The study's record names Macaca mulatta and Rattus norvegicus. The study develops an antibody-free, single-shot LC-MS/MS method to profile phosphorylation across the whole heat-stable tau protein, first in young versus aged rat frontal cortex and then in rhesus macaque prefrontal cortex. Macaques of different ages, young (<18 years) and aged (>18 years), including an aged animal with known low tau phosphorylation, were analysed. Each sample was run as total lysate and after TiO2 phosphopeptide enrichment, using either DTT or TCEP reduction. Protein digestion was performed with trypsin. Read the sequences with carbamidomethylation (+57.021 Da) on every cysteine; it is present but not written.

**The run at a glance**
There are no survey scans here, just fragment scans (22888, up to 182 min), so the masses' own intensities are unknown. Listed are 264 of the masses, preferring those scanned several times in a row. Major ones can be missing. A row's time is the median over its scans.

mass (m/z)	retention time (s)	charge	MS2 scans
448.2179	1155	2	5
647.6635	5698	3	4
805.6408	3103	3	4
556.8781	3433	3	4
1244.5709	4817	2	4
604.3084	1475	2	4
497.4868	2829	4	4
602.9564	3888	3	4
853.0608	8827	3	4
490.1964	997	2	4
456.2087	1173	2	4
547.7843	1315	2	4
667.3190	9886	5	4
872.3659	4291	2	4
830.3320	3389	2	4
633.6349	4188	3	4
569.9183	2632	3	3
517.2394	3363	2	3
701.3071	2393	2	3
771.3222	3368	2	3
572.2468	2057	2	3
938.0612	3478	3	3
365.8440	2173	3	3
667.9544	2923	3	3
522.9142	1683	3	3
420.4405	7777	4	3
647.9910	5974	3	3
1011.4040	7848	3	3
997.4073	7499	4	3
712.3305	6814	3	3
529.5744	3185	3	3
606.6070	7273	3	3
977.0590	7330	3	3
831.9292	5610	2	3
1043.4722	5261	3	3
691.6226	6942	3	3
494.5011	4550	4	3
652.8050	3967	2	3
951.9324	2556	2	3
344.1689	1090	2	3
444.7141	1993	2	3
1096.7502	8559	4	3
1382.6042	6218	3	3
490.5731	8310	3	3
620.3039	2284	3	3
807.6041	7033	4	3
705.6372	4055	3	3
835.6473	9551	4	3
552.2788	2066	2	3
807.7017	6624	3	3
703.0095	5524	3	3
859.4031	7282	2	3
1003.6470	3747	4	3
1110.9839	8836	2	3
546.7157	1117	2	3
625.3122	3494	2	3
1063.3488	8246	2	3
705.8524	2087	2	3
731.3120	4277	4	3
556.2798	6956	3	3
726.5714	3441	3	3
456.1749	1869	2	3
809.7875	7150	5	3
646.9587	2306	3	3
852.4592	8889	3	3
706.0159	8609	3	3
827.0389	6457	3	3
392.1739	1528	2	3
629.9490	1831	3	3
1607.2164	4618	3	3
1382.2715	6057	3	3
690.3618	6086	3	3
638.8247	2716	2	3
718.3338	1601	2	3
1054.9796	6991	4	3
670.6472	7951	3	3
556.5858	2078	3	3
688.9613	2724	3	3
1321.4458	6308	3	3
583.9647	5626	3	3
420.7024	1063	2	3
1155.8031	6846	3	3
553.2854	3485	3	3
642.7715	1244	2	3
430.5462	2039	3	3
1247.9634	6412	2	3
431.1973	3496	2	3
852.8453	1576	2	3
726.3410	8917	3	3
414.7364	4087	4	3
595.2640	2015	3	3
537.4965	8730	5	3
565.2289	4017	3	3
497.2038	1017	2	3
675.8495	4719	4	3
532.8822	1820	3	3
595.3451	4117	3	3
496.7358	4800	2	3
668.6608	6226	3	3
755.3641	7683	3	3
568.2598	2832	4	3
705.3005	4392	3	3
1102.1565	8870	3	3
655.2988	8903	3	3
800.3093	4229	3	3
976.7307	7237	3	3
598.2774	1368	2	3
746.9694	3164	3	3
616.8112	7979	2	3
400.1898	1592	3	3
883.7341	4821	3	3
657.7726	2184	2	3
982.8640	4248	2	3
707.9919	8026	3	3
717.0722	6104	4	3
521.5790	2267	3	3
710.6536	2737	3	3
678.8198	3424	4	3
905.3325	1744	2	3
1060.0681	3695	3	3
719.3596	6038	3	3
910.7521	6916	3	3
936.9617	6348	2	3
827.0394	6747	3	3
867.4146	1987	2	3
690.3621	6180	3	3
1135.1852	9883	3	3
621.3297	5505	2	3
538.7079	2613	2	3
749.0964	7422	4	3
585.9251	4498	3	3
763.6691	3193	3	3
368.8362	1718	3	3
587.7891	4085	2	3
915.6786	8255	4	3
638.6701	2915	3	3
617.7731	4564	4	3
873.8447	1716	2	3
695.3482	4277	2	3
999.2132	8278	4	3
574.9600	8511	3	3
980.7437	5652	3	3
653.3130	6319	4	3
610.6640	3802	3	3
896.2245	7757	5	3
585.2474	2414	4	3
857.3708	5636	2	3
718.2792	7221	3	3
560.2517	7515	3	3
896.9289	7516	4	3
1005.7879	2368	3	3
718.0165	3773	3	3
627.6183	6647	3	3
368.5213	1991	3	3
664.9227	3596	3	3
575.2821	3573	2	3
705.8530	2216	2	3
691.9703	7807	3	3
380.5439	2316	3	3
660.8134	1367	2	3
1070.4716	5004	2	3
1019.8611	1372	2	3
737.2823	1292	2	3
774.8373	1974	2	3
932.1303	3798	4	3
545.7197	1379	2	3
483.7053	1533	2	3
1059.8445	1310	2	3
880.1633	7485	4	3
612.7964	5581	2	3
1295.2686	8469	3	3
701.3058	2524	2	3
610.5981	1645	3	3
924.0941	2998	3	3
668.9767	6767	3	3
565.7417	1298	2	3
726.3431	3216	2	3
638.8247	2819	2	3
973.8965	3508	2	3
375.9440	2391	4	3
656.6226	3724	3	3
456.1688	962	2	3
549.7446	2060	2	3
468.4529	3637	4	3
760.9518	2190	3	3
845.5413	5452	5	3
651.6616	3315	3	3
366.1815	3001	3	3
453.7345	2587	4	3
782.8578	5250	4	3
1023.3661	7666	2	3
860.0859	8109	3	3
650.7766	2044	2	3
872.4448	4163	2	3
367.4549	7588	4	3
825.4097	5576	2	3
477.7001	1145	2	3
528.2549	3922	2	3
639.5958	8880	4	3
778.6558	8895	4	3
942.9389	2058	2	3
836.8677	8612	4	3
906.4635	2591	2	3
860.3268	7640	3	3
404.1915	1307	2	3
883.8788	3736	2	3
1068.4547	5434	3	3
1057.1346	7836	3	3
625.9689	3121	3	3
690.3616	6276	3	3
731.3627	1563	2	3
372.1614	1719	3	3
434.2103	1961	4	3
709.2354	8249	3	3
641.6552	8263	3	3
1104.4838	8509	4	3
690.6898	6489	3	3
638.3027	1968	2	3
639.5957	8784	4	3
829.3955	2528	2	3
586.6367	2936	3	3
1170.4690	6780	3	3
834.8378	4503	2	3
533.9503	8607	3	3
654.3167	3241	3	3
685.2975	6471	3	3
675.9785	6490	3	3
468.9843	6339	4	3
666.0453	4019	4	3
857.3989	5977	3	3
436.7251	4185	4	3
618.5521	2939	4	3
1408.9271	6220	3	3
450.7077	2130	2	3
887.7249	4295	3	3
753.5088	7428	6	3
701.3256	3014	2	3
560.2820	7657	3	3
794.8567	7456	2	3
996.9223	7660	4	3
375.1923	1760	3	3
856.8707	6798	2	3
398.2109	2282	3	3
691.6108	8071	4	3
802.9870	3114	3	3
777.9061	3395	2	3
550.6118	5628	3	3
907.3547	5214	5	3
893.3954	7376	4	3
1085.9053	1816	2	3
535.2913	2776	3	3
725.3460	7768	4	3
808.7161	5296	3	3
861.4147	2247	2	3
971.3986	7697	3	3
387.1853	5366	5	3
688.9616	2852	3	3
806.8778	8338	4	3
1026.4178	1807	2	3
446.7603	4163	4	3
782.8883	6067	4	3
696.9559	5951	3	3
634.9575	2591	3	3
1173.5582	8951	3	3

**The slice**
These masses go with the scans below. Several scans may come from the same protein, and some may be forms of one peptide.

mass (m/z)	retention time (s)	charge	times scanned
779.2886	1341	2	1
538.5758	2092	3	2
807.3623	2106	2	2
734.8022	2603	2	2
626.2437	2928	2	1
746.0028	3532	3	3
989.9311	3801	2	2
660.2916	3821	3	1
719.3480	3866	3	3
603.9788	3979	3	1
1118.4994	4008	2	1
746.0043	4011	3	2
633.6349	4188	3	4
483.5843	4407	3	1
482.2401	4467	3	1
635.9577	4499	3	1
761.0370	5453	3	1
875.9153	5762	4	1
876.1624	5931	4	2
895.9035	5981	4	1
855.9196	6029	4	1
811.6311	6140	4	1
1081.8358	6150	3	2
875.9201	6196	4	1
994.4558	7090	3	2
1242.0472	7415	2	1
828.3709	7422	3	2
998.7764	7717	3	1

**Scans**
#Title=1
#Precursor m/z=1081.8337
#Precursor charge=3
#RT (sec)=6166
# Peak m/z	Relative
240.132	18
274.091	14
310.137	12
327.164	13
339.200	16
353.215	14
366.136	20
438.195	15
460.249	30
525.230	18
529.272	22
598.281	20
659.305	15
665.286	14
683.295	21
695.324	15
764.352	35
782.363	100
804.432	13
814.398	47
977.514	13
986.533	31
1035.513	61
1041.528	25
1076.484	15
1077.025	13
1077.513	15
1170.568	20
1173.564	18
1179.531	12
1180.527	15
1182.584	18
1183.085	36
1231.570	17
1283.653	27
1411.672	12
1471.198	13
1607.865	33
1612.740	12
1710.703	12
Peak labels:
mz,ion
460.249,y4
814.398,y7
1041.528,y10
1170.568,y11
1283.653,y12
1607.865,y15
804.432,y15++
1035.513,y19++
1231.570,y22++
525.230,b5
683.295,b7
782.363,b8
1077.025,y20-H3PO4++
1182.584,y22-H3PO4++
665.286,b7-H2O
764.352,b8-H2O
310.137,int. PPD
339.200,int. LPQ
438.195,int. PPDQ
598.281,int. PDQSAV
1183.085,y22-H3PO4++ M+1
Sequence: SPPDQSAVPNT(+79.97)PPST(+79.97)PVKLEGGLPQEPTSR [toss-up]; alternatively SPPDQSAVPNT(+79.97)PPS(+79.97)TPVKLEGGLPQEPTSR [long shot]
The doubt is over which residue is modified.

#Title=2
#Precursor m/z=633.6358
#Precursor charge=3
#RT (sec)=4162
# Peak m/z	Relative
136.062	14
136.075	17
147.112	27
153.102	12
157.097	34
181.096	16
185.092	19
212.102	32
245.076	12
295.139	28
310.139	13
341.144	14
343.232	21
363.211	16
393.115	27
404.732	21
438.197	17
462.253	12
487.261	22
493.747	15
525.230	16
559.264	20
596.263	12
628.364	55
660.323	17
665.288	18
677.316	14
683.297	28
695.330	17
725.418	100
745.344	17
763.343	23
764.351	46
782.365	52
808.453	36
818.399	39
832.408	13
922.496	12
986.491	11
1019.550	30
Peak labels:
mz,ion
147.112,y1
343.232,y3
628.364,y6
725.418,y7
363.211,y7++
559.264,y10++
185.092,b2
525.230,b5
683.297,b7
782.365,b8
808.453,y8-H3PO4
404.732,y8-H3PO4++
922.496,y9-H3PO4
1019.550,y10-H3PO4
665.288,b7-H2O
764.351,b8-H2O
157.097,a2
212.102,int. PN
310.139,int. PPD
341.144,int. PDQ
393.115,int. PNT(+79.97)
438.197,int. PPDQ
596.263,int. PPDQSA
Sequence: SPPDQSAVPNT(+79.97)PPSTPVK [near certain]

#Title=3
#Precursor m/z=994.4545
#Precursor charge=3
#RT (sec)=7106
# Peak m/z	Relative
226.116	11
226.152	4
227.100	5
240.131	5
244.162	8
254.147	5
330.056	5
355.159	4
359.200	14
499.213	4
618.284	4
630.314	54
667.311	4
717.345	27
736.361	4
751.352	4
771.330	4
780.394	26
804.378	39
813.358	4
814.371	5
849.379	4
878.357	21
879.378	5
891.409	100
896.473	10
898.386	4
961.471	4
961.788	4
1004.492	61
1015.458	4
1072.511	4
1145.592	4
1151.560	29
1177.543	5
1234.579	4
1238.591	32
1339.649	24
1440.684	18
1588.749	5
Peak labels:
mz,ion
359.200,y3
630.314,y6
717.345,y7
804.378,y8
891.409,y9
1004.492,y10
1151.560,y11
1238.591,y12
1339.649,y13
1440.684,y14
771.330,b15++
667.311,b7-H3PO4
780.394,b8-H3PO4
961.788,p-H3PO4+++
Sequence: TS(+79.97)PGRADLPGSSSTFTTSFISSSPSSPSR [likely]; alternatively T(+79.97)SPGRADLPGSSSTFTTSFISSSPSSPSR [long shot]
The doubt is over which residue is modified.

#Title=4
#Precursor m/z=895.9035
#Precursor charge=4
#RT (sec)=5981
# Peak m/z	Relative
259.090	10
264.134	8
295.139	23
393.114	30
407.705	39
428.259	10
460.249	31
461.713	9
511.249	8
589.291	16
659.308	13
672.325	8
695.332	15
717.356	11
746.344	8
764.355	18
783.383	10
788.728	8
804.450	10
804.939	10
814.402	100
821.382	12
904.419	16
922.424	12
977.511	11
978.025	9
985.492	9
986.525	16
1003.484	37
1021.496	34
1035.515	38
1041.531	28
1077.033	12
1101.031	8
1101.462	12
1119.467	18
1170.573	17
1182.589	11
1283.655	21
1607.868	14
Peak labels:
mz,ion
460.249,y4
589.291,y5
717.356,y6
814.402,y7
407.705,y7++
1041.531,y10
1170.573,y11
1283.655,y12
1607.868,y15
1035.515,y19++
821.382,y22+++
1119.467,b10
986.525,y19-H3PO4++
1077.033,y20-H3PO4++
1182.589,y22-H3PO4++
764.355,b7-H3PO4
922.424,b9-H3PO4
461.713,b9-H3PO4++
1021.496,b10-H3PO4
1101.462,b10-H2O
511.249,b10-H3PO4++
393.114,int. PNT(+79.97)
Sequence: EKS(+79.97)PPDQSAVPNT(+79.97)PPST(+79.97)PVKLEGGLPQEPTSR [toss-up]; alternatively EKS(+79.97)PPDQSAVPNT(+79.97)PPS(+79.97)TPVKLEGGLPQEPTSR [long shot]; alternatively EKSPPDQS(+79.97)AVPNT(+79.97)PPST(+79.97)PVKLEGGLPQEPTSR [long shot]
The doubt is over which residue is modified.

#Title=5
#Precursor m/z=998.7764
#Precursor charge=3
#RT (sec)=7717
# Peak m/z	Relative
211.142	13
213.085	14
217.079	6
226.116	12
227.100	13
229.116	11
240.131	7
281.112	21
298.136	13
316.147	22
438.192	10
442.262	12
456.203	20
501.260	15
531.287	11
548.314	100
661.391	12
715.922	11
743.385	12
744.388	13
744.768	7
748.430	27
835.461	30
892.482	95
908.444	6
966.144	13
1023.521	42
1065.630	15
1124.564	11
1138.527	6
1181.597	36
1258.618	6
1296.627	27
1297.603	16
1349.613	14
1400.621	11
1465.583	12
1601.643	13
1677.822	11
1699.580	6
Peak labels:
mz,ion
548.314,y4
661.391,y5
748.430,y6
835.461,y7
892.482,y8
1023.521,y9
1124.564,y10
1181.597,y11
1296.627,y12
316.147,b3
531.287,y4-NH3
1677.822,y16-H3PO4
298.136,b3-H2O
456.203,b5-H2O
211.142,int. IP
229.116,int. LD
Sequence: SLDSAETYSQHAQS(+79.97)LDGTMGSSIPLYR [toss-up]; alternatively SLDSAETYS(+79.97)QHAQSLDGTMGSSIPLYR [long shot]; alternatively SLDS(+79.97)AETYSQHAQSLDGTMGSSIPLYR [long shot]; alternatively SLDSAET(+79.97)YSQHAQSLDGTMGSSIPLYR [long shot]
The doubt is over which residue is modified.

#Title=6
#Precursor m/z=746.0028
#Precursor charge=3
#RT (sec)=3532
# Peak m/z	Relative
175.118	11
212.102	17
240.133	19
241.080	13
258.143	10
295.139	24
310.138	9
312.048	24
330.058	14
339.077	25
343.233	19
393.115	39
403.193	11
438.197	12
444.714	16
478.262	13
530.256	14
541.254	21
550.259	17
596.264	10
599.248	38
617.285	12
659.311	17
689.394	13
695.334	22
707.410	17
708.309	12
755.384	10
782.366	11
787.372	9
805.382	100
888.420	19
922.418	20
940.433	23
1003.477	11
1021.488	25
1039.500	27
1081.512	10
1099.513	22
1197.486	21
Peak labels:
mz,ion
343.233,y3
805.382,y7
403.193,y7++
1197.486,y10
599.248,y10++
258.143,b2
782.366,b7
940.433,b9
1039.500,b10
707.410,y7-H3PO4
787.372,y7-H2O
888.420,y8-H3PO4
444.714,y8-H3PO4++
1099.513,y10-H3PO4
550.259,y10-H3PO4++
240.133,b2-H2O
922.418,b9-H2O
1021.488,b10-H2O
617.285,b12-NH3++
212.102,int. PN
310.138,int. PPD
393.115,int. PNT(+79.97)
438.197,int. PPDQ
596.264,int. PPDQSA
Sequence: EKSPPDQSAVPNT(+79.97)PPST(+79.97)PVK [toss-up]; alternatively EKSPPDQSAVPNT(+79.97)PPS(+79.97)TPVK [long shot]
The doubt is over which residue is modified.

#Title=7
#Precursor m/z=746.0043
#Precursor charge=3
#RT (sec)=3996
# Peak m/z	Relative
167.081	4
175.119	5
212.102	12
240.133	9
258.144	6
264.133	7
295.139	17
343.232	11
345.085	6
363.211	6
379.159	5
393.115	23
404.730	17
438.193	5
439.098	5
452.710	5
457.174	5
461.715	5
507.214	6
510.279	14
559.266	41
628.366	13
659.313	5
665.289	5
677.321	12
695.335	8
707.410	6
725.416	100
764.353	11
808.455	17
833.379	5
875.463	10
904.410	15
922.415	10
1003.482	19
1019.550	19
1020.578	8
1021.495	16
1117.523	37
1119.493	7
Compared with scan 2, this peptide measures about 337.11 Da heavier. Recurring here: scan 2's y3, y6, y7, y7++ and y10++.
Peak labels:
mz,ion
343.232,y3
628.366,y6
725.416,y7
363.211,y7++
1117.523,y10
559.266,y10++
258.144,b2
707.410,y7-H2O
808.455,y8-H3PO4
404.730,y8-H3PO4++
1019.550,y10-H3PO4
510.279,y10-H3PO4++
240.133,b2-H2O
764.353,b7-H3PO4
922.415,b9-H3PO4
461.715,b9-H3PO4++
1021.495,b10-H3PO4
212.102,int. PN
393.115,int. PNT(+79.97)
Sequence: EKS(+79.97)PPDQSAVPNT(+79.97)PPSTPVK [likely]; alternatively EKSPPDQS(+79.97)AVPNT(+79.97)PPSTPVK [long shot]
The doubt is over which residue is modified.

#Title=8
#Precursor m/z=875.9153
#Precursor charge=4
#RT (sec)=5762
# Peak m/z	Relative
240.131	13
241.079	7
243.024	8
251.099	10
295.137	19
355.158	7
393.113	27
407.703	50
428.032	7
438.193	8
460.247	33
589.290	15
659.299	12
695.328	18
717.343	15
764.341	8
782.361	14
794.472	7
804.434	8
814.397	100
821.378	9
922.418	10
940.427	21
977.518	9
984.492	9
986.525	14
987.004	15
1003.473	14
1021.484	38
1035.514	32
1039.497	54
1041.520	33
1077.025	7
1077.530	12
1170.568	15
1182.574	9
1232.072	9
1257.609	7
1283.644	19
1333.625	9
Peak labels:
mz,ion
460.247,y4
589.290,y5
717.343,y6
814.397,y7
407.703,y7++
984.492,y9
1041.520,y10
1170.568,y11
1283.644,y12
804.434,y15++
1035.514,y19++
821.378,y22+++
782.361,b7
940.427,b9
1039.497,b10
986.525,y19-H3PO4++
1077.025,y20-H3PO4++
1182.574,y22-H3PO4++
240.131,b2-H2O
764.341,b7-H2O
922.418,b9-H2O
1021.484,b10-H2O
1333.625,b13-H3PO4
355.158,int. PQE
393.113,int. PNT(+79.97)
438.193,int. PPDQ
1077.530,y20-H3PO4++ M+1
Sequence: EKSPPDQSAVPNT(+79.97)PPST(+79.97)PVKLEGGLPQEPTSR [toss-up]; alternatively EKSPPDQSAVPNT(+79.97)PPS(+79.97)TPVKLEGGLPQEPTSR [long shot]
The doubt is over which residue is modified.

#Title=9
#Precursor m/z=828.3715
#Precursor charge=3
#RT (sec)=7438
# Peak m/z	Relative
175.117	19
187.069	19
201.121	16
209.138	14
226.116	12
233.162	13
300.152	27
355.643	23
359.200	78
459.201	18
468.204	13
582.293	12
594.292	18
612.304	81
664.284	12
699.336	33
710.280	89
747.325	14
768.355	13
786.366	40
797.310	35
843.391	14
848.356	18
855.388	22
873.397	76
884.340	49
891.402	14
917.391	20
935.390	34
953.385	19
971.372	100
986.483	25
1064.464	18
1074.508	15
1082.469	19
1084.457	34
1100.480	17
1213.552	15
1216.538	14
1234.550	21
Peak labels:
mz,ion
175.117,y1
359.200,y3
710.280,y6
355.643,y6++
797.310,y7
884.340,y8
971.372,y9
1084.457,y10
187.069,b2
300.152,b3
612.304,y6-H3PO4
699.336,y7-H3PO4
786.366,y8-H3PO4
873.397,y9-H3PO4
986.483,y10-H3PO4
1234.550,b13-H2O
201.121,int. IS
Sequence: ADLPGSSSTFTTSFISSSPSS(+79.97)PSR [likely]; alternatively ADLPGSSSTFTTSFISSSPS(+79.97)SPSR [long shot]
The doubt is over which residue is modified.

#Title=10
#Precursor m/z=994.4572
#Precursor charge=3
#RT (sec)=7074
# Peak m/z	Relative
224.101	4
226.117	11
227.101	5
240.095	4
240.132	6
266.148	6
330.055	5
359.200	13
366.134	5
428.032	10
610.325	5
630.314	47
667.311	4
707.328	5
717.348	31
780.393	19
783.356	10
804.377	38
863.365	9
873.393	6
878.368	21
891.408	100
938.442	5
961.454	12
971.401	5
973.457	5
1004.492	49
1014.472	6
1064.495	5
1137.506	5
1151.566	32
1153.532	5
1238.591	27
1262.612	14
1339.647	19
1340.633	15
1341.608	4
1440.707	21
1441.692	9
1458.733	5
Peak labels:
mz,ion
359.200,y3
630.314,y6
717.348,y7
804.377,y8
891.408,y9
1004.492,y10
1151.566,y11
1238.591,y12
1339.647,y13
878.368,b8
873.393,y9-H2O
667.311,b7-H3PO4
780.393,b8-H3PO4
863.365,b17-H2O++
610.325,int. PGRADL
Sequence: TS(+79.97)PGRADLPGSSSTFTTSFISSSPSSPSR [likely]; alternatively T(+79.97)SPGRADLPGSSSTFTTSFISSSPSSPSR [long shot]
The doubt is over which residue is modified.

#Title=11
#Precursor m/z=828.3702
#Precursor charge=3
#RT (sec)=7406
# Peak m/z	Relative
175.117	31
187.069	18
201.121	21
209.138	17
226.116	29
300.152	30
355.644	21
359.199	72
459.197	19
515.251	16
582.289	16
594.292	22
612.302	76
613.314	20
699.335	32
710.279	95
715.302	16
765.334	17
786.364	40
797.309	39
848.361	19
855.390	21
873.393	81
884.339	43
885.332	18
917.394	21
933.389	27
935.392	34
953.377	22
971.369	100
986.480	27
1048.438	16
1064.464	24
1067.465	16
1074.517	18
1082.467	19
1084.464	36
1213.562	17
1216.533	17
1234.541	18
Peak labels:
mz,ion
175.117,y1
359.199,y3
710.279,y6
355.644,y6++
797.309,y7
884.339,y8
971.369,y9
1084.464,y10
187.069,b2
300.152,b3
515.251,y5-H3PO4
612.302,y6-H3PO4
699.335,y7-H3PO4
786.364,y8-H3PO4
873.393,y9-H3PO4
986.480,y10-H3PO4
1234.541,b13-H2O
201.121,int. IS
Sequence: ADLPGSSSTFTTSFISSSPSS(+79.97)PSR [likely]; alternatively ADLPGSSSTFTTSFISSSPS(+79.97)SPSR [long shot]
The doubt is over which residue is modified.

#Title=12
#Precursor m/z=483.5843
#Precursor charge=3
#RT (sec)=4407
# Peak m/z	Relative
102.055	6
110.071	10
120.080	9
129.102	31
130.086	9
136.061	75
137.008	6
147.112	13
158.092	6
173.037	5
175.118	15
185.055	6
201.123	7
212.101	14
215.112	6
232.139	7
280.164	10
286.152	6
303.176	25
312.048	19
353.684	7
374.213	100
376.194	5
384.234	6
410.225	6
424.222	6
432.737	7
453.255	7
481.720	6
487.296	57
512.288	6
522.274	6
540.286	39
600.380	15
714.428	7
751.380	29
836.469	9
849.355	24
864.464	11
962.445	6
Peak labels:
mz,ion
175.118,y1
232.139,y2
303.176,y3
374.213,y4
487.296,y5
600.380,y6
714.428,y7
384.234,b3
849.355,b7
962.445,b8
481.720,b8++
158.092,y1-NH3
215.112,y2-NH3
286.152,y3-NH3
120.080,b2-NH3++
453.255,b4-H2O
540.286,b5-H3PO4
751.380,b7-H3PO4
376.194,b7-H3PO4++
864.464,b8-H3PO4
432.737,b8-H3PO4++
212.101,int. PN
Sequence: RVQSS(+79.97)PNLLAAGR [toss-up]; alternatively RVQS(+79.97)SPNLLAAGR [long shot]
The doubt is over which residue is modified.

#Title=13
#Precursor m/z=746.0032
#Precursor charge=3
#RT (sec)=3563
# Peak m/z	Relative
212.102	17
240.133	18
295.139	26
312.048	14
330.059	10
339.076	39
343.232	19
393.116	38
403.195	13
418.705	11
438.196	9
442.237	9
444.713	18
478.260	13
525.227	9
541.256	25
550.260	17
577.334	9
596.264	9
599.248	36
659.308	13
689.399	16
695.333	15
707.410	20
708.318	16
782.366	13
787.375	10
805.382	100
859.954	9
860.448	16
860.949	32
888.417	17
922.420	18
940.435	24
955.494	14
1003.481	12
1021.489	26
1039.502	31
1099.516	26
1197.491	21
Peak labels:
mz,ion
343.232,y3
805.382,y7
403.195,y7++
1197.491,y10
599.248,y10++
782.366,b7
940.435,b9
1039.502,b10
707.410,y7-H3PO4
787.375,y7-H2O
888.417,y8-H3PO4
444.713,y8-H3PO4++
1099.516,y10-H3PO4
550.260,y10-H3PO4++
240.133,b2-H2O
922.420,b9-H2O
1021.489,b10-H2O
212.102,int. PN
393.116,int. PNT(+79.97)
438.196,int. PPDQ
525.227,int. PPDQS
596.264,int. PPDQSA
Sequence: EKSPPDQSAVPNT(+79.97)PPST(+79.97)PVK [toss-up]; alternatively EKSPPDQSAVPNT(+79.97)PPS(+79.97)TPVK [long shot]
The doubt is over which residue is modified.

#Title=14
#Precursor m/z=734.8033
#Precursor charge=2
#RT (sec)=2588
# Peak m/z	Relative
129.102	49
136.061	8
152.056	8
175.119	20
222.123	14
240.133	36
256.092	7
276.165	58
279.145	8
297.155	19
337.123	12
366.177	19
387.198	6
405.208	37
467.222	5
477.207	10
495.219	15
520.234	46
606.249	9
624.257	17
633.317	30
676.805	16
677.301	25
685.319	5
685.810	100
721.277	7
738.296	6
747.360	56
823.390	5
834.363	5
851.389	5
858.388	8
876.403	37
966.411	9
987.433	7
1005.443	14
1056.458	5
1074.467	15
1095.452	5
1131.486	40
Peak labels:
mz,ion
175.119,y1
276.165,y2
405.208,y3
520.234,y4
633.317,y5
747.360,y6
876.403,y7
1005.443,y8
240.133,b2
297.155,b3
387.198,y3-H2O
858.388,y7-H2O
987.433,y8-H2O
1074.467,y9-H3PO4
1131.486,y10-H3PO4
222.123,b2-H2O
279.145,b3-H2O
366.177,b4-H3PO4
495.219,b5-H3PO4
624.257,b6-H3PO4
738.296,b7-H3PO4
851.389,b8-H3PO4
966.411,b9-H3PO4
1095.452,b10-H3PO4
685.810,p-H3PO4++
Sequence: (-17.03)-QKGS(+79.97)EENLDETR [near certain]

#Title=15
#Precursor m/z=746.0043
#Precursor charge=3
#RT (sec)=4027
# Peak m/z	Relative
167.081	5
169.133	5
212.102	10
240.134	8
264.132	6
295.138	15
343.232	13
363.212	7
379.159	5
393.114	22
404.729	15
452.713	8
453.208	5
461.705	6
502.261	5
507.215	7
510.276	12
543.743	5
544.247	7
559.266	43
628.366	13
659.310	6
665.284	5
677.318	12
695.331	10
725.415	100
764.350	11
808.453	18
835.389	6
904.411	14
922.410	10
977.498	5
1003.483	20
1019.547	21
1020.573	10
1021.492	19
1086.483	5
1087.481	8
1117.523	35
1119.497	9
Relative to scan 2, this peptide measures about 337.11 Da heavier. Recurring here: that scan's y3, y6, y7, y7++ and y10++.
Peak labels:
mz,ion
343.232,y3
628.366,y6
725.415,y7
363.212,y7++
1117.523,y10
559.266,y10++
808.453,y8-H3PO4
404.729,y8-H3PO4++
1019.547,y10-H3PO4
510.276,y10-H3PO4++
240.134,b2-H2O
764.350,b7-H3PO4
1021.492,b10-H3PO4
212.102,int. PN
393.114,int. PNT(+79.97)
Sequence: EKS(+79.97)PPDQSAVPNT(+79.97)PPSTPVK [likely]; alternatively EKSPPDQS(+79.97)AVPNT(+79.97)PPSTPVK [long shot]
The doubt is over which residue is modified.

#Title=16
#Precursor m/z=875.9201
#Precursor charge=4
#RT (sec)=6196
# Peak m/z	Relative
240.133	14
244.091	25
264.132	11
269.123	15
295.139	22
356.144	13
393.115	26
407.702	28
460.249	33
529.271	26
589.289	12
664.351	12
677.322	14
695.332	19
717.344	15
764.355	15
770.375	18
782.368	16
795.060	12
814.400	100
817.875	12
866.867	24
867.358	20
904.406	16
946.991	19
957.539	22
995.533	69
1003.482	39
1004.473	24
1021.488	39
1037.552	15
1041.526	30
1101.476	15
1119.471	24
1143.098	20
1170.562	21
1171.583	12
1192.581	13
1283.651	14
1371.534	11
Peak labels:
mz,ion
460.249,y4
589.289,y5
717.344,y6
814.400,y7
407.702,y7++
1041.526,y10
1170.562,y11
1283.651,y12
946.991,y18++
995.533,y19++
782.368,b7
1119.471,b10
240.133,b2-H2O
764.355,b7-H2O
1021.488,b10-H3PO4
1101.476,b10-H2O
244.091,int. DQ
393.115,int. PNT(+79.97)
Sequence: EKSPPDQS(+79.97)AVPNT(+79.97)PPSTPVKLEGGLPQEPTSR [toss-up]; alternatively EKS(+79.97)PPDQSAVPNT(+79.97)PPSTPVKLEGGLPQEPTSR [toss-up]
The doubt is over which residue is modified.

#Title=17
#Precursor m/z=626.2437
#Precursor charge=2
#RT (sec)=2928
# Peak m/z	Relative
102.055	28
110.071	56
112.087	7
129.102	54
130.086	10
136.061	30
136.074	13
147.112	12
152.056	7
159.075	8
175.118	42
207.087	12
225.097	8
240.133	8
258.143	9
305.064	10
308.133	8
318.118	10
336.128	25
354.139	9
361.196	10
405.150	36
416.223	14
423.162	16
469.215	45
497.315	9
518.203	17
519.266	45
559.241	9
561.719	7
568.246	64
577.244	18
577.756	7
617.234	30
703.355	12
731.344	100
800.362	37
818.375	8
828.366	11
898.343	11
Peak labels:
mz,ion
175.118,y1
361.196,y2
519.266,y4
731.344,y6
898.343,y7
518.203,y8++
561.719,y9++
354.139,b3
800.362,y7-H3PO4
469.215,y8-H3PO4++
336.128,b3-H2O
423.162,b4-H3PO4
102.055,a1
617.234,p-H2O++
159.075,int. SA
207.087,int. SH-H2O
225.097,int. SH
305.064,int. HS(+79.97)
110.071,H immonium
112.087,R-NH3 immonium
Sequence: ESHS(+79.97)PDSAWR [near certain]

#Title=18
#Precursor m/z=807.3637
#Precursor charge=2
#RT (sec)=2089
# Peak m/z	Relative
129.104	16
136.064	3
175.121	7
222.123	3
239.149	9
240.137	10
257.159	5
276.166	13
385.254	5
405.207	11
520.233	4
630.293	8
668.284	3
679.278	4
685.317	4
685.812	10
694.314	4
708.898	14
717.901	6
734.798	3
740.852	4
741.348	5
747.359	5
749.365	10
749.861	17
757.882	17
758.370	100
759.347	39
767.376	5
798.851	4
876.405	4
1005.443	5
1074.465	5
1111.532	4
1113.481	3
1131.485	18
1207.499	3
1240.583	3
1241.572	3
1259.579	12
Relative to scan 14, this peptide measures about 145.12 Da heavier. Shared peaks include that scan's y2, y3, y4, y6, y7 and y8. Moved by the same mass: scan 14's b2 to 385.254 (b3 here).
Peak labels:
mz,ion
276.166,y2
405.207,y3
520.233,y4
747.359,y6
876.405,y7
1005.443,y8
679.278,y11++
257.159,b2
385.254,b3
1074.465,y9-H3PO4
1131.485,y10-H3PO4
1259.579,y11-H3PO4
630.293,y11-H3PO4++
734.798,y12-NH3++
239.149,b2-H2O
1111.532,b10-H3PO4
1240.583,b11-H3PO4
758.370,p-H3PO4++
798.851,p-NH3++
Sequence: KQKGS(+79.97)EENLDETR [near certain]

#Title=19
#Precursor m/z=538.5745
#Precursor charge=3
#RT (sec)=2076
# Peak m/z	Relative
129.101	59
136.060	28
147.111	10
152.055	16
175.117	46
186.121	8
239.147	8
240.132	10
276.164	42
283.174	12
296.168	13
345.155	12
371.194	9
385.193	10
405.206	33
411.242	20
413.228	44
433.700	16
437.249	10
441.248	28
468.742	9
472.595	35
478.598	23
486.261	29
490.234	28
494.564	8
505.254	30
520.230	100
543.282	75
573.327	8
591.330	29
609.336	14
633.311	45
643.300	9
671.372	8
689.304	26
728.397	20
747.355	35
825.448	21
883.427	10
Same neutral mass as scan 18, in a different charge state and at about the same time. Recurring here: scan 18's y2, y3, y4 and y6.
Peak labels:
mz,ion
175.117,y1
276.164,y2
405.206,y3
520.230,y4
633.311,y5
747.355,y6
239.147,b2-H2O
240.132,b2-NH3
385.193,b7-H3PO4++
Sequence: KQKGS(+79.97)EENLDETR [very likely]

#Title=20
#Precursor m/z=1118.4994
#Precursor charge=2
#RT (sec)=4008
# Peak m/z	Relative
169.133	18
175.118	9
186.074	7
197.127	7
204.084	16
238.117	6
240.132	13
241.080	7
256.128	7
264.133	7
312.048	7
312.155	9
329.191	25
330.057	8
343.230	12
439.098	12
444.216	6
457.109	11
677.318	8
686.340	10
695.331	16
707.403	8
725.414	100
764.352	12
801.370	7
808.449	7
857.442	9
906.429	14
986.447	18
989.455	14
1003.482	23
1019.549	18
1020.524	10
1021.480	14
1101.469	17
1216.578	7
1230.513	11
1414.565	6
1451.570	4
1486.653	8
Peak labels:
mz,ion
343.230,y3
725.414,y7
906.429,y8
1216.578,y11
707.403,y7-H2O
808.449,y8-H3PO4
1019.549,y10-H3PO4
857.442,y17-H3PO4++
240.132,b2-H2O
764.352,b7-H3PO4
1021.480,b10-H3PO4
1101.469,b10-H2O
169.133,int. VP-CO
197.127,int. VP
Sequence: EKS(+79.97)PPDQSAVPNT(+79.97)PPSTPVK [likely]

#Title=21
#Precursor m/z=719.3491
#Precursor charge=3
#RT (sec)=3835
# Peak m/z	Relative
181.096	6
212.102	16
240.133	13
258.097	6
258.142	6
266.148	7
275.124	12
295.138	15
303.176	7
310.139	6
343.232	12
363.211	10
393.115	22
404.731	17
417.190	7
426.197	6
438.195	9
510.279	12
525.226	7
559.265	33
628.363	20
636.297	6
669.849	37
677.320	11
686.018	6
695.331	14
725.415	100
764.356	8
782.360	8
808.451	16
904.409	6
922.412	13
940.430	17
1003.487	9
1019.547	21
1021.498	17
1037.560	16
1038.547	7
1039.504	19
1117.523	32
Against scan 2, this peptide measures about 257.14 Da heavier. The peaks in common include scan 2's y3, y6, y7, y7++ and y10++. Shifted by that mass: scan 2's b5 to 782.360 (b7 here), b7 to 940.430 (b9 here), b8 to 1039.504 (b10 here).
Peak labels:
mz,ion
343.232,y3
628.363,y6
725.415,y7
363.211,y7++
1117.523,y10
559.265,y10++
258.142,b2
782.360,b7
940.430,b9
1039.504,b10
808.451,y8-H3PO4
404.731,y8-H3PO4++
1019.547,y10-H3PO4
510.279,y10-H3PO4++
240.133,b2-H2O
636.297,b6-H2O
764.356,b7-H2O
426.197,b8-H2O++
1021.498,b10-H2O
212.102,int. PN
310.139,int. PPD
393.115,int. PNT(+79.97)
438.195,int. PPDQ
525.226,int. PPDQS
Sequence: EKSPPDQSAVPNT(+79.97)PPSTPVK [very likely]

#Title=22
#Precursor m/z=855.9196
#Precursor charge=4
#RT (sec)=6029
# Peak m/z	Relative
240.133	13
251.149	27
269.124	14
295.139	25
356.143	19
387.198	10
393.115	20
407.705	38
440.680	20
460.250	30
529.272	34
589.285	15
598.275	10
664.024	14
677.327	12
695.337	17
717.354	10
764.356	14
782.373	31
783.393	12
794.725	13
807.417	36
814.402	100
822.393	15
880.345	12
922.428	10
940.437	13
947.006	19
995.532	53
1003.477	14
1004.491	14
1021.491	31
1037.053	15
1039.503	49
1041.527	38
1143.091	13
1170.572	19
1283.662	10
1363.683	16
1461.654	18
Against scan 21, this peptide measures about 1264.62 Da heavier. The peaks in common include scan 21's b7, b9 and b10. Moved by the same mass, divided by the ion's charge: that scan's y7++ to 995.532 (y19++ here).
Peak labels:
mz,ion
460.250,y4
717.354,y6
814.402,y7
407.705,y7++
1041.527,y10
1170.572,y11
1283.662,y12
947.006,y18++
995.532,y19++
664.024,y19+++
794.725,y22+++
782.373,b7
940.437,b9
1039.503,b10
1037.053,y20-H3PO4++
240.133,b2-H2O
764.356,b7-H2O
922.428,b9-H2O
1021.491,b10-H2O
393.115,int. PNT(+79.97)
Sequence: EKSPPDQSAVPNT(+79.97)PPSTPVKLEGGLPQEPTSR [very likely]

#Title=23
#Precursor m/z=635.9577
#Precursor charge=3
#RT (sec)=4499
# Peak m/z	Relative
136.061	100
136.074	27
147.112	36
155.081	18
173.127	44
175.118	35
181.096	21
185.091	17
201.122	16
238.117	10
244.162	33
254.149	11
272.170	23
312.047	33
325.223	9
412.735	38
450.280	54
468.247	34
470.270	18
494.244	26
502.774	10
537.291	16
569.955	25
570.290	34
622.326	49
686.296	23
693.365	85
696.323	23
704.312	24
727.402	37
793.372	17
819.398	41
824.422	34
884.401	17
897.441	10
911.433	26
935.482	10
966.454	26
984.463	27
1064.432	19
Peak labels:
mz,ion
147.112,y1
450.280,y3
622.326,y5
693.365,y6
911.433,y8
201.122,b2
897.441,b9-H3PO4
984.463,b10-H3PO4
1064.432,b10-H2O
173.127,a2
Sequence: SLERPSS(+79.97)SASMAGDFRK [long shot]; alternatively SLERPSSS(+79.97)ASMAGDFRK [long shot]; alternatively SLERPS(+79.97)SSASMAGDFRK [long shot]; alternatively S(+79.97)LERPSSSASMAGDFRK [long shot]
The doubt is over which residue is modified.

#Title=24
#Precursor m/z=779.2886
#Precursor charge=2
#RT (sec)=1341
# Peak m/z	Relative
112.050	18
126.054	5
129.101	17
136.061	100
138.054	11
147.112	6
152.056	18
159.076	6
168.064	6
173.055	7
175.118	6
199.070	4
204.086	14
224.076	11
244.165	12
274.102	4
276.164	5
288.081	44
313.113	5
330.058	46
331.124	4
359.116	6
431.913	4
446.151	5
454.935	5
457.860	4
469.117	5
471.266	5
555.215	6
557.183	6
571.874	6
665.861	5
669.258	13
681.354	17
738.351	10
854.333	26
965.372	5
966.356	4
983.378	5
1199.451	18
Peak labels:
mz,ion
147.112,y1
244.165,y2
555.215,y5
669.258,y6
854.333,y8
983.378,y9
1199.451,y11
173.055,b2
288.081,b3
359.116,b4
446.151,b5
129.101,y1-H2O
965.372,y9-H2O
966.356,y9-NH3
557.183,b6-H2O
331.124,a4
274.102,int. DAS
Sequence: GDDASEEGQNGSS(+79.97)PK [likely]; alternatively GDDASEEGQNGS(+79.97)SPK [long shot]
The doubt is over which residue is modified.

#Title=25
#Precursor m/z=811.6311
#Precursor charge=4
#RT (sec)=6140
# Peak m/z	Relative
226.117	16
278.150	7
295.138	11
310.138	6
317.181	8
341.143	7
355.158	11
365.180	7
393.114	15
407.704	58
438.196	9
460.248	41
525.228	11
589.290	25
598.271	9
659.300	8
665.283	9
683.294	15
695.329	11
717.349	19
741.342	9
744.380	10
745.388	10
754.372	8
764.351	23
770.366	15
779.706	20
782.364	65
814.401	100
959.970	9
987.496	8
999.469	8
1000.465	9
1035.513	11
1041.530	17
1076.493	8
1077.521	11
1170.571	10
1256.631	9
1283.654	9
Compared with scan 22, this peptide measures about 177.15 Da lighter. Recurring here: scan 22's y4, y6, y7, y7++, y10, y11 and y12.
Peak labels:
mz,ion
460.248,y4
589.290,y5
717.349,y6
814.401,y7
407.704,y7++
1041.530,y10
1170.571,y11
1283.654,y12
1035.513,y19++
741.342,y27++++
525.228,b5
683.294,b7
782.364,b8
665.283,b7-H2O
764.351,b8-H2O
1076.493,b11-H3PO4
754.372,a8
226.117,int. PQ
310.138,int. PPD
341.143,int. PDQ
355.158,int. PQE
393.114,int. PNT(+79.97)
438.196,int. PPDQ
Sequence: SPPDQSAVPNT(+79.97)PPST(+79.97)PVKLEGGLPQEPTSR [toss-up]; alternatively SPPDQSAVPNT(+79.97)PPS(+79.97)TPVKLEGGLPQEPTSR [long shot]
The doubt is over which residue is modified.

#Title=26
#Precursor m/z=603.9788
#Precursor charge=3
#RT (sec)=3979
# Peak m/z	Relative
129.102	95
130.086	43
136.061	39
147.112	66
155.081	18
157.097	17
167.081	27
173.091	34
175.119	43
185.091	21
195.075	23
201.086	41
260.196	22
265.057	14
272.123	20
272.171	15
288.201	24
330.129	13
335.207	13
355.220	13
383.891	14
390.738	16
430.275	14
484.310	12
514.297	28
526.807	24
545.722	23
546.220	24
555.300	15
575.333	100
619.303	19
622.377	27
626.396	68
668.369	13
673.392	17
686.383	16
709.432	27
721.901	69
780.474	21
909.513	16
Peak labels:
mz,ion
175.119,y1
272.171,y2
622.377,y5
526.807,y9++
575.333,y10++
673.392,y12++
201.086,b2
173.091,a2
Sequence: EAPS(+79.97)PVPPPHVPPRPR [very likely]

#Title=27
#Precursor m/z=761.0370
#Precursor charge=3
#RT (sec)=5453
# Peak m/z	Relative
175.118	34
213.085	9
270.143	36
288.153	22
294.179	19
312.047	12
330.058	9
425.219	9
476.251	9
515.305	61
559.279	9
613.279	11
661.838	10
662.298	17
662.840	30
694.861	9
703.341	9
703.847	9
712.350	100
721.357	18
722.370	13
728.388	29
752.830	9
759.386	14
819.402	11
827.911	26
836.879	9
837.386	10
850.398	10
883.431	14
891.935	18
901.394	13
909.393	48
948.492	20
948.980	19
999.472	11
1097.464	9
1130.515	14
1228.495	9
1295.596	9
Peak labels:
mz,ion
175.118,y1
288.153,b3
476.251,b8++
559.279,y5-H3PO4
850.398,y7-H3PO4
694.861,y12-H3PO4++
759.386,y13-H3PO4++
827.911,y14-H3PO4++
891.935,y15-H3PO4++
948.492,y16-H3PO4++
270.143,b3-H2O
728.388,p-H3PO4+++
Sequence: SSILQHERPVSVYQS(+79.97)SIDR [toss-up]; alternatively SSILQHERPVSVYQSS(+79.97)IDR [long shot]
The doubt is over which residue is modified.

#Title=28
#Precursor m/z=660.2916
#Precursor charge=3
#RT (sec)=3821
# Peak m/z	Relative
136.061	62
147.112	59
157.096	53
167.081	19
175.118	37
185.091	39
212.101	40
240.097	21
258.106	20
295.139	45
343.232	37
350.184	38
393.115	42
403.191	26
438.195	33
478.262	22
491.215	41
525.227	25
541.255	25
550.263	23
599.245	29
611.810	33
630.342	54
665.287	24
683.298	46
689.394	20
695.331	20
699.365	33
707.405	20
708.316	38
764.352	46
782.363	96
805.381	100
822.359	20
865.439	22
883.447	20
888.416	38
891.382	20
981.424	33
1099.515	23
Relative to scan 2, the neutral mass is about 79.97 Da heavier. Shared peaks include scan 2's b2, b5, b7, b8, y1 and y3. Shifted by that mass, divided by the ion's charge: scan 2's y7 to 805.381, y7++ to 403.191, y10++ to 599.245.
Peak labels:
mz,ion
147.112,y1
343.232,y3
805.381,y7
403.191,y7++
599.245,y10++
185.091,b2
525.227,b5
683.298,b7
782.363,b8
707.405,y7-H3PO4
888.416,y8-H3PO4
1099.515,y10-H3PO4
550.263,y10-H3PO4++
167.081,b2-H2O
665.287,b7-H2O
764.352,b8-H2O
157.096,a2
212.101,int. PN
393.115,int. PNT(+79.97)
438.195,int. PPDQ
Sequence: SPPDQSAVPNT(+79.97)PPST(+79.97)PVK [likely]; alternatively SPPDQSAVPNT(+79.97)PPS(+79.97)TPVK [long shot]
The doubt is over which residue is modified.

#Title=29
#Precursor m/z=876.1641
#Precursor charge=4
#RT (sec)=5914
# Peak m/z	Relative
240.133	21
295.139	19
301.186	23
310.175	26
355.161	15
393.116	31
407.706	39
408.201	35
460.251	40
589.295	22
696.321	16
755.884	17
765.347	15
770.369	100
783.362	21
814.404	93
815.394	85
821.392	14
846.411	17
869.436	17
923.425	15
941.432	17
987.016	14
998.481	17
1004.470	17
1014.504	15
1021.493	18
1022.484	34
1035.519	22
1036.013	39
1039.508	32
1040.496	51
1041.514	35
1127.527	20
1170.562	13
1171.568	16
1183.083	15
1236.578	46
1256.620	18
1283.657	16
Peak labels:
mz,ion
460.251,y4
589.295,y5
814.404,y7
407.706,y7++
1041.514,y10
1170.562,y11
1283.657,y12
1035.519,y19++
821.392,y22+++
1039.508,b10
240.133,b2-H2O
765.347,b7-NH3
923.425,b9-NH3
1021.493,b10-H2O
1022.484,b10-NH3
355.161,int. PQE
393.116,int. PNT(+79.97)
1036.013,y19++ M+1
1171.568,y11 M+1
Sequence: EKSPPDQSAVPNT(+79.97)PPST(+79.97)PVKLEGGLPQEPTSR picked at isotope +1 [long shot]; alternatively EKSPPDQ(+0.98)SAVPNT(+79.97)PPS(+79.97)TPVKLEGGLPQEPTSR [long shot]; alternatively EKSPPDQSAVPNT(+79.97)PPS(+79.97)TPVKLEGGLPQEPTSR picked at isotope +1 [long shot]

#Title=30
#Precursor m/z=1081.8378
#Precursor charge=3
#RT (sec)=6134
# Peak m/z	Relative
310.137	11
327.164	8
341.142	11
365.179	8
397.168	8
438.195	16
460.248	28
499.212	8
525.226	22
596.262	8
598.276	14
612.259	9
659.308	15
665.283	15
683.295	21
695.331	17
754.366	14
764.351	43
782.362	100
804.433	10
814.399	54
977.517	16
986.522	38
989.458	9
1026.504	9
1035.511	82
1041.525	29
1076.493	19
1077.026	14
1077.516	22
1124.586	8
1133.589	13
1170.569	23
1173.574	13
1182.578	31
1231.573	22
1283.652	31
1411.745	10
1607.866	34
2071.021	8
Relative to scan 22, the neutral mass is about 177.16 Da lighter. Shared peaks include that scan's y4, y7, y10, y11 and y12.
Peak labels:
mz,ion
460.248,y4
814.399,y7
1041.525,y10
1170.569,y11
1283.652,y12
1411.745,y13
1607.866,y15
804.433,y15++
1035.511,y19++
1231.573,y22++
397.168,b4
525.226,b5
612.259,b6
683.295,b7
782.362,b8
986.522,y19-H3PO4++
1026.504,y19-H2O++
1077.026,y20-H3PO4++
1182.578,y22-H3PO4++
665.283,b7-H2O
764.351,b8-H2O
1076.493,b11-H3PO4
754.366,a8
310.137,int. PPD
341.142,int. PDQ
438.195,int. PPDQ
499.212,int. PDQSA
596.262,int. PPDQSA
598.276,int. PDQSAV
Sequence: SPPDQSAVPNT(+79.97)PPST(+79.97)PVKLEGGLPQEPTSR [likely]; alternatively SPPDQSAVPNT(+79.97)PPS(+79.97)TPVKLEGGLPQEPTSR [long shot]
The doubt is over which residue is modified.

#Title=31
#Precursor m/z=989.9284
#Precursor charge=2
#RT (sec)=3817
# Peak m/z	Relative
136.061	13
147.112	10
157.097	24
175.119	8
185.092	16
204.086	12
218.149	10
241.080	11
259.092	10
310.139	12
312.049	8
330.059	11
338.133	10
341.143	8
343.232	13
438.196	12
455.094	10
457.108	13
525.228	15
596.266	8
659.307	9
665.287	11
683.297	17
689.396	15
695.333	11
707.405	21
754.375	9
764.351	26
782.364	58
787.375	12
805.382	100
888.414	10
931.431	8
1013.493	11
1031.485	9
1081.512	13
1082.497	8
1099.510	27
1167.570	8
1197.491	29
Compared with scan 2, the neutral mass is about 79.96 Da heavier. The peaks in common include scan 2's b2, b5, b7, b8, y1 and y3. Shifted by that mass: scan 2's y7 to 805.382.
Peak labels:
mz,ion
147.112,y1
343.232,y3
805.382,y7
1197.491,y10
185.092,b2
525.228,b5
683.297,b7
782.364,b8
707.405,y7-H3PO4
787.375,y7-H2O
888.414,y8-H3PO4
1099.510,y10-H3PO4
665.287,b7-H2O
764.351,b8-H2O
157.097,a2
310.139,int. PPD
341.143,int. PDQ
438.196,int. PPDQ
596.266,int. PPDQSA
Sequence: SPPDQSAVPNT(+79.97)PPST(+79.97)PVK [likely]; alternatively SPPDQSAVPNT(+79.97)PPS(+79.97)TPVK [long shot]
The doubt is over which residue is modified.

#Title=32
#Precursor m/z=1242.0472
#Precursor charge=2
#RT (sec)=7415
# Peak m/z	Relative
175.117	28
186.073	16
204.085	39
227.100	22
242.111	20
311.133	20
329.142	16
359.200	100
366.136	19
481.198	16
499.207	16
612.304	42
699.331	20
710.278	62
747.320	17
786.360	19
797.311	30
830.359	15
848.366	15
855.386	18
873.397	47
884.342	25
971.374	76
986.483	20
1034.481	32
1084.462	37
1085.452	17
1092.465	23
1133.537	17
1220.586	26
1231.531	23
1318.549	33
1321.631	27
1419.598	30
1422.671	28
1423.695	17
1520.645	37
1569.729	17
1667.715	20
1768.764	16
Peak labels:
mz,ion
175.117,y1
359.200,y3
710.278,y6
797.311,y7
884.342,y8
971.374,y9
1084.462,y10
1231.531,y11
1318.549,y12
1419.598,y13
1520.645,y14
1667.715,y15
1768.764,y16
1092.465,y21++
612.304,y6-H3PO4
699.331,y7-H3PO4
786.360,y8-H3PO4
873.397,y9-H3PO4
986.483,y10-H3PO4
1133.537,y11-H3PO4
1220.586,y12-H3PO4
1321.631,y13-H3PO4
1422.671,y14-H3PO4
1569.729,y15-H3PO4
242.111,int. PGS
329.142,int. PGSS
Sequence: ADLPGSSSTFTTSFISSSPSS(+79.97)PSR [very likely]; alternatively ADLPGSSSTFTTSFISSSPS(+79.97)SPSR [long shot]
The doubt is over which residue is modified.

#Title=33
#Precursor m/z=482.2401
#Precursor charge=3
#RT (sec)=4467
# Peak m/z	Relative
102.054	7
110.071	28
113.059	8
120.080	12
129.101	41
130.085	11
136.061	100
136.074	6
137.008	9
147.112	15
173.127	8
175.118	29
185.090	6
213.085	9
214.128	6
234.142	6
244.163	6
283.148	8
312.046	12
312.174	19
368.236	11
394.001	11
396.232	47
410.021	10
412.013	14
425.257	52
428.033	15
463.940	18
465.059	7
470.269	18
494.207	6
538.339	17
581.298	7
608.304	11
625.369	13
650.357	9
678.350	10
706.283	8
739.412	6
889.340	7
Peak labels:
mz,ion
175.118,y1
312.174,y2
425.257,y3
538.339,y4
625.369,y5
739.412,y6
214.128,b2
494.207,b4
706.283,b6
283.148,b3-H3PO4
396.232,b4-H3PO4
608.304,b6-H3PO4
889.340,b8-H2O
185.090,int. PD-CO
213.085,int. PD
110.071,H immonium
Sequence: RGS(+79.97)LPDNSILHR [near certain]

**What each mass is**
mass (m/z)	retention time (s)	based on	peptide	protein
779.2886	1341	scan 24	GDDASEEGQNGSS(+79.97)PK (site uncertain)	Add1
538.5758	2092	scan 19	KQKGS(+79.97)EENLDETR	Add1
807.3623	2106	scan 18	KQKGS(+79.97)EENLDETR	Add1
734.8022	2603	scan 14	(-17.03)-QKGS(+79.97)EENLDETR	Add1
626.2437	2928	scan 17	ESHS(+79.97)PDSAWR	Sorbs2
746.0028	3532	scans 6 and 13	EKSPPDQSAVPNT(+79.97)PPST(+79.97)PVK (site uncertain)	Add1
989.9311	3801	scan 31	SPPDQSAVPNT(+79.97)PPST(+79.97)PVK (site uncertain)	Add1
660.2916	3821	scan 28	SPPDQSAVPNT(+79.97)PPST(+79.97)PVK (site uncertain)	Add1
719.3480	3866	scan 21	EKSPPDQSAVPNT(+79.97)PPSTPVK	Add1
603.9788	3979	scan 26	EAPS(+79.97)PVPPPHVPPRPR	a variant or close relative of Sorbs2
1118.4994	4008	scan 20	EKS(+79.97)PPDQSAVPNT(+79.97)PPSTPVK (uncertain)	Add1, if the peptide is right
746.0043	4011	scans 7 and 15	EKS(+79.97)PPDQSAVPNT(+79.97)PPSTPVK (site uncertain)	Add1
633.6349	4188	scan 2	SPPDQSAVPNT(+79.97)PPSTPVK	Add1
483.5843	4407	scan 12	RVQSS(+79.97)PNLLAAGR (site uncertain)	Sorbs2
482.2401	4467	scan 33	RGS(+79.97)LPDNSILHR	Sorbs2
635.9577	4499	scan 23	SLERPSS(+79.97)SASMAGDFRK (site uncertain)	Sorbs2
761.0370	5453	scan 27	SSILQHERPVSVYQS(+79.97)SIDR (site uncertain)	Sorbs2
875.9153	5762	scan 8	EKSPPDQSAVPNT(+79.97)PPST(+79.97)PVKLEGGLPQEPTSR (site uncertain)	Add1
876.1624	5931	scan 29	EKSPPDQSAVPNT(+79.97)PPST(+79.97)PVKLEGGLPQEPTSR picked at isotope +1 (only a guess)	Add1, if the peptide is right
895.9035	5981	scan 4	EKS(+79.97)PPDQSAVPNT(+79.97)PPST(+79.97)PVKLEGGLPQEPTSR (site uncertain)	Add1
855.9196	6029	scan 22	EKSPPDQSAVPNT(+79.97)PPSTPVKLEGGLPQEPTSR	Add1
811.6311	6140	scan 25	SPPDQSAVPNT(+79.97)PPST(+79.97)PVKLEGGLPQEPTSR (site uncertain)	Add1
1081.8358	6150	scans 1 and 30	SPPDQSAVPNT(+79.97)PPST(+79.97)PVKLEGGLPQEPTSR (site uncertain)	Add1
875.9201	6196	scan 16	EKSPPDQS(+79.97)AVPNT(+79.97)PPSTPVKLEGGLPQEPTSR (site uncertain)	Add1
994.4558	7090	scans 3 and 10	TS(+79.97)PGRADLPGSSSTFTTSFISSSPSSPSR (site uncertain)	Sorbs2
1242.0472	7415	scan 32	ADLPGSSSTFTTSFISSSPSS(+79.97)PSR (site uncertain)	Sorbs2
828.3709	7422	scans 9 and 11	ADLPGSSSTFTTSFISSSPSS(+79.97)PSR (site uncertain)	Sorbs2
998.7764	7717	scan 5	SLDSAETYSQHAQS(+79.97)LDGTMGSSIPLYR (site uncertain)	Sorbs2

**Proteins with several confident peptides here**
- Scans 1, 2, 4, 6, 7, 8, 13, 14, 15, 16, 18, 19, 21, 22, 24, 25, 28, 30 and 31: 7 peptides of Alpha-adducin (Add1, Q63028, Rattus norvegicus). These scans cover residues 453-467, 582-594 and 598-629 of its 735 residues. Scans 20 and 29 may belong here too.
- Scans 3, 5, 9, 10, 11, 12, 17, 23, 26, 27, 32 and 33: 9 peptides of Sorbin and SH3 domain-containing protein 2 (Sorbs2, O35413, Rattus norvegicus) or of its close relatives.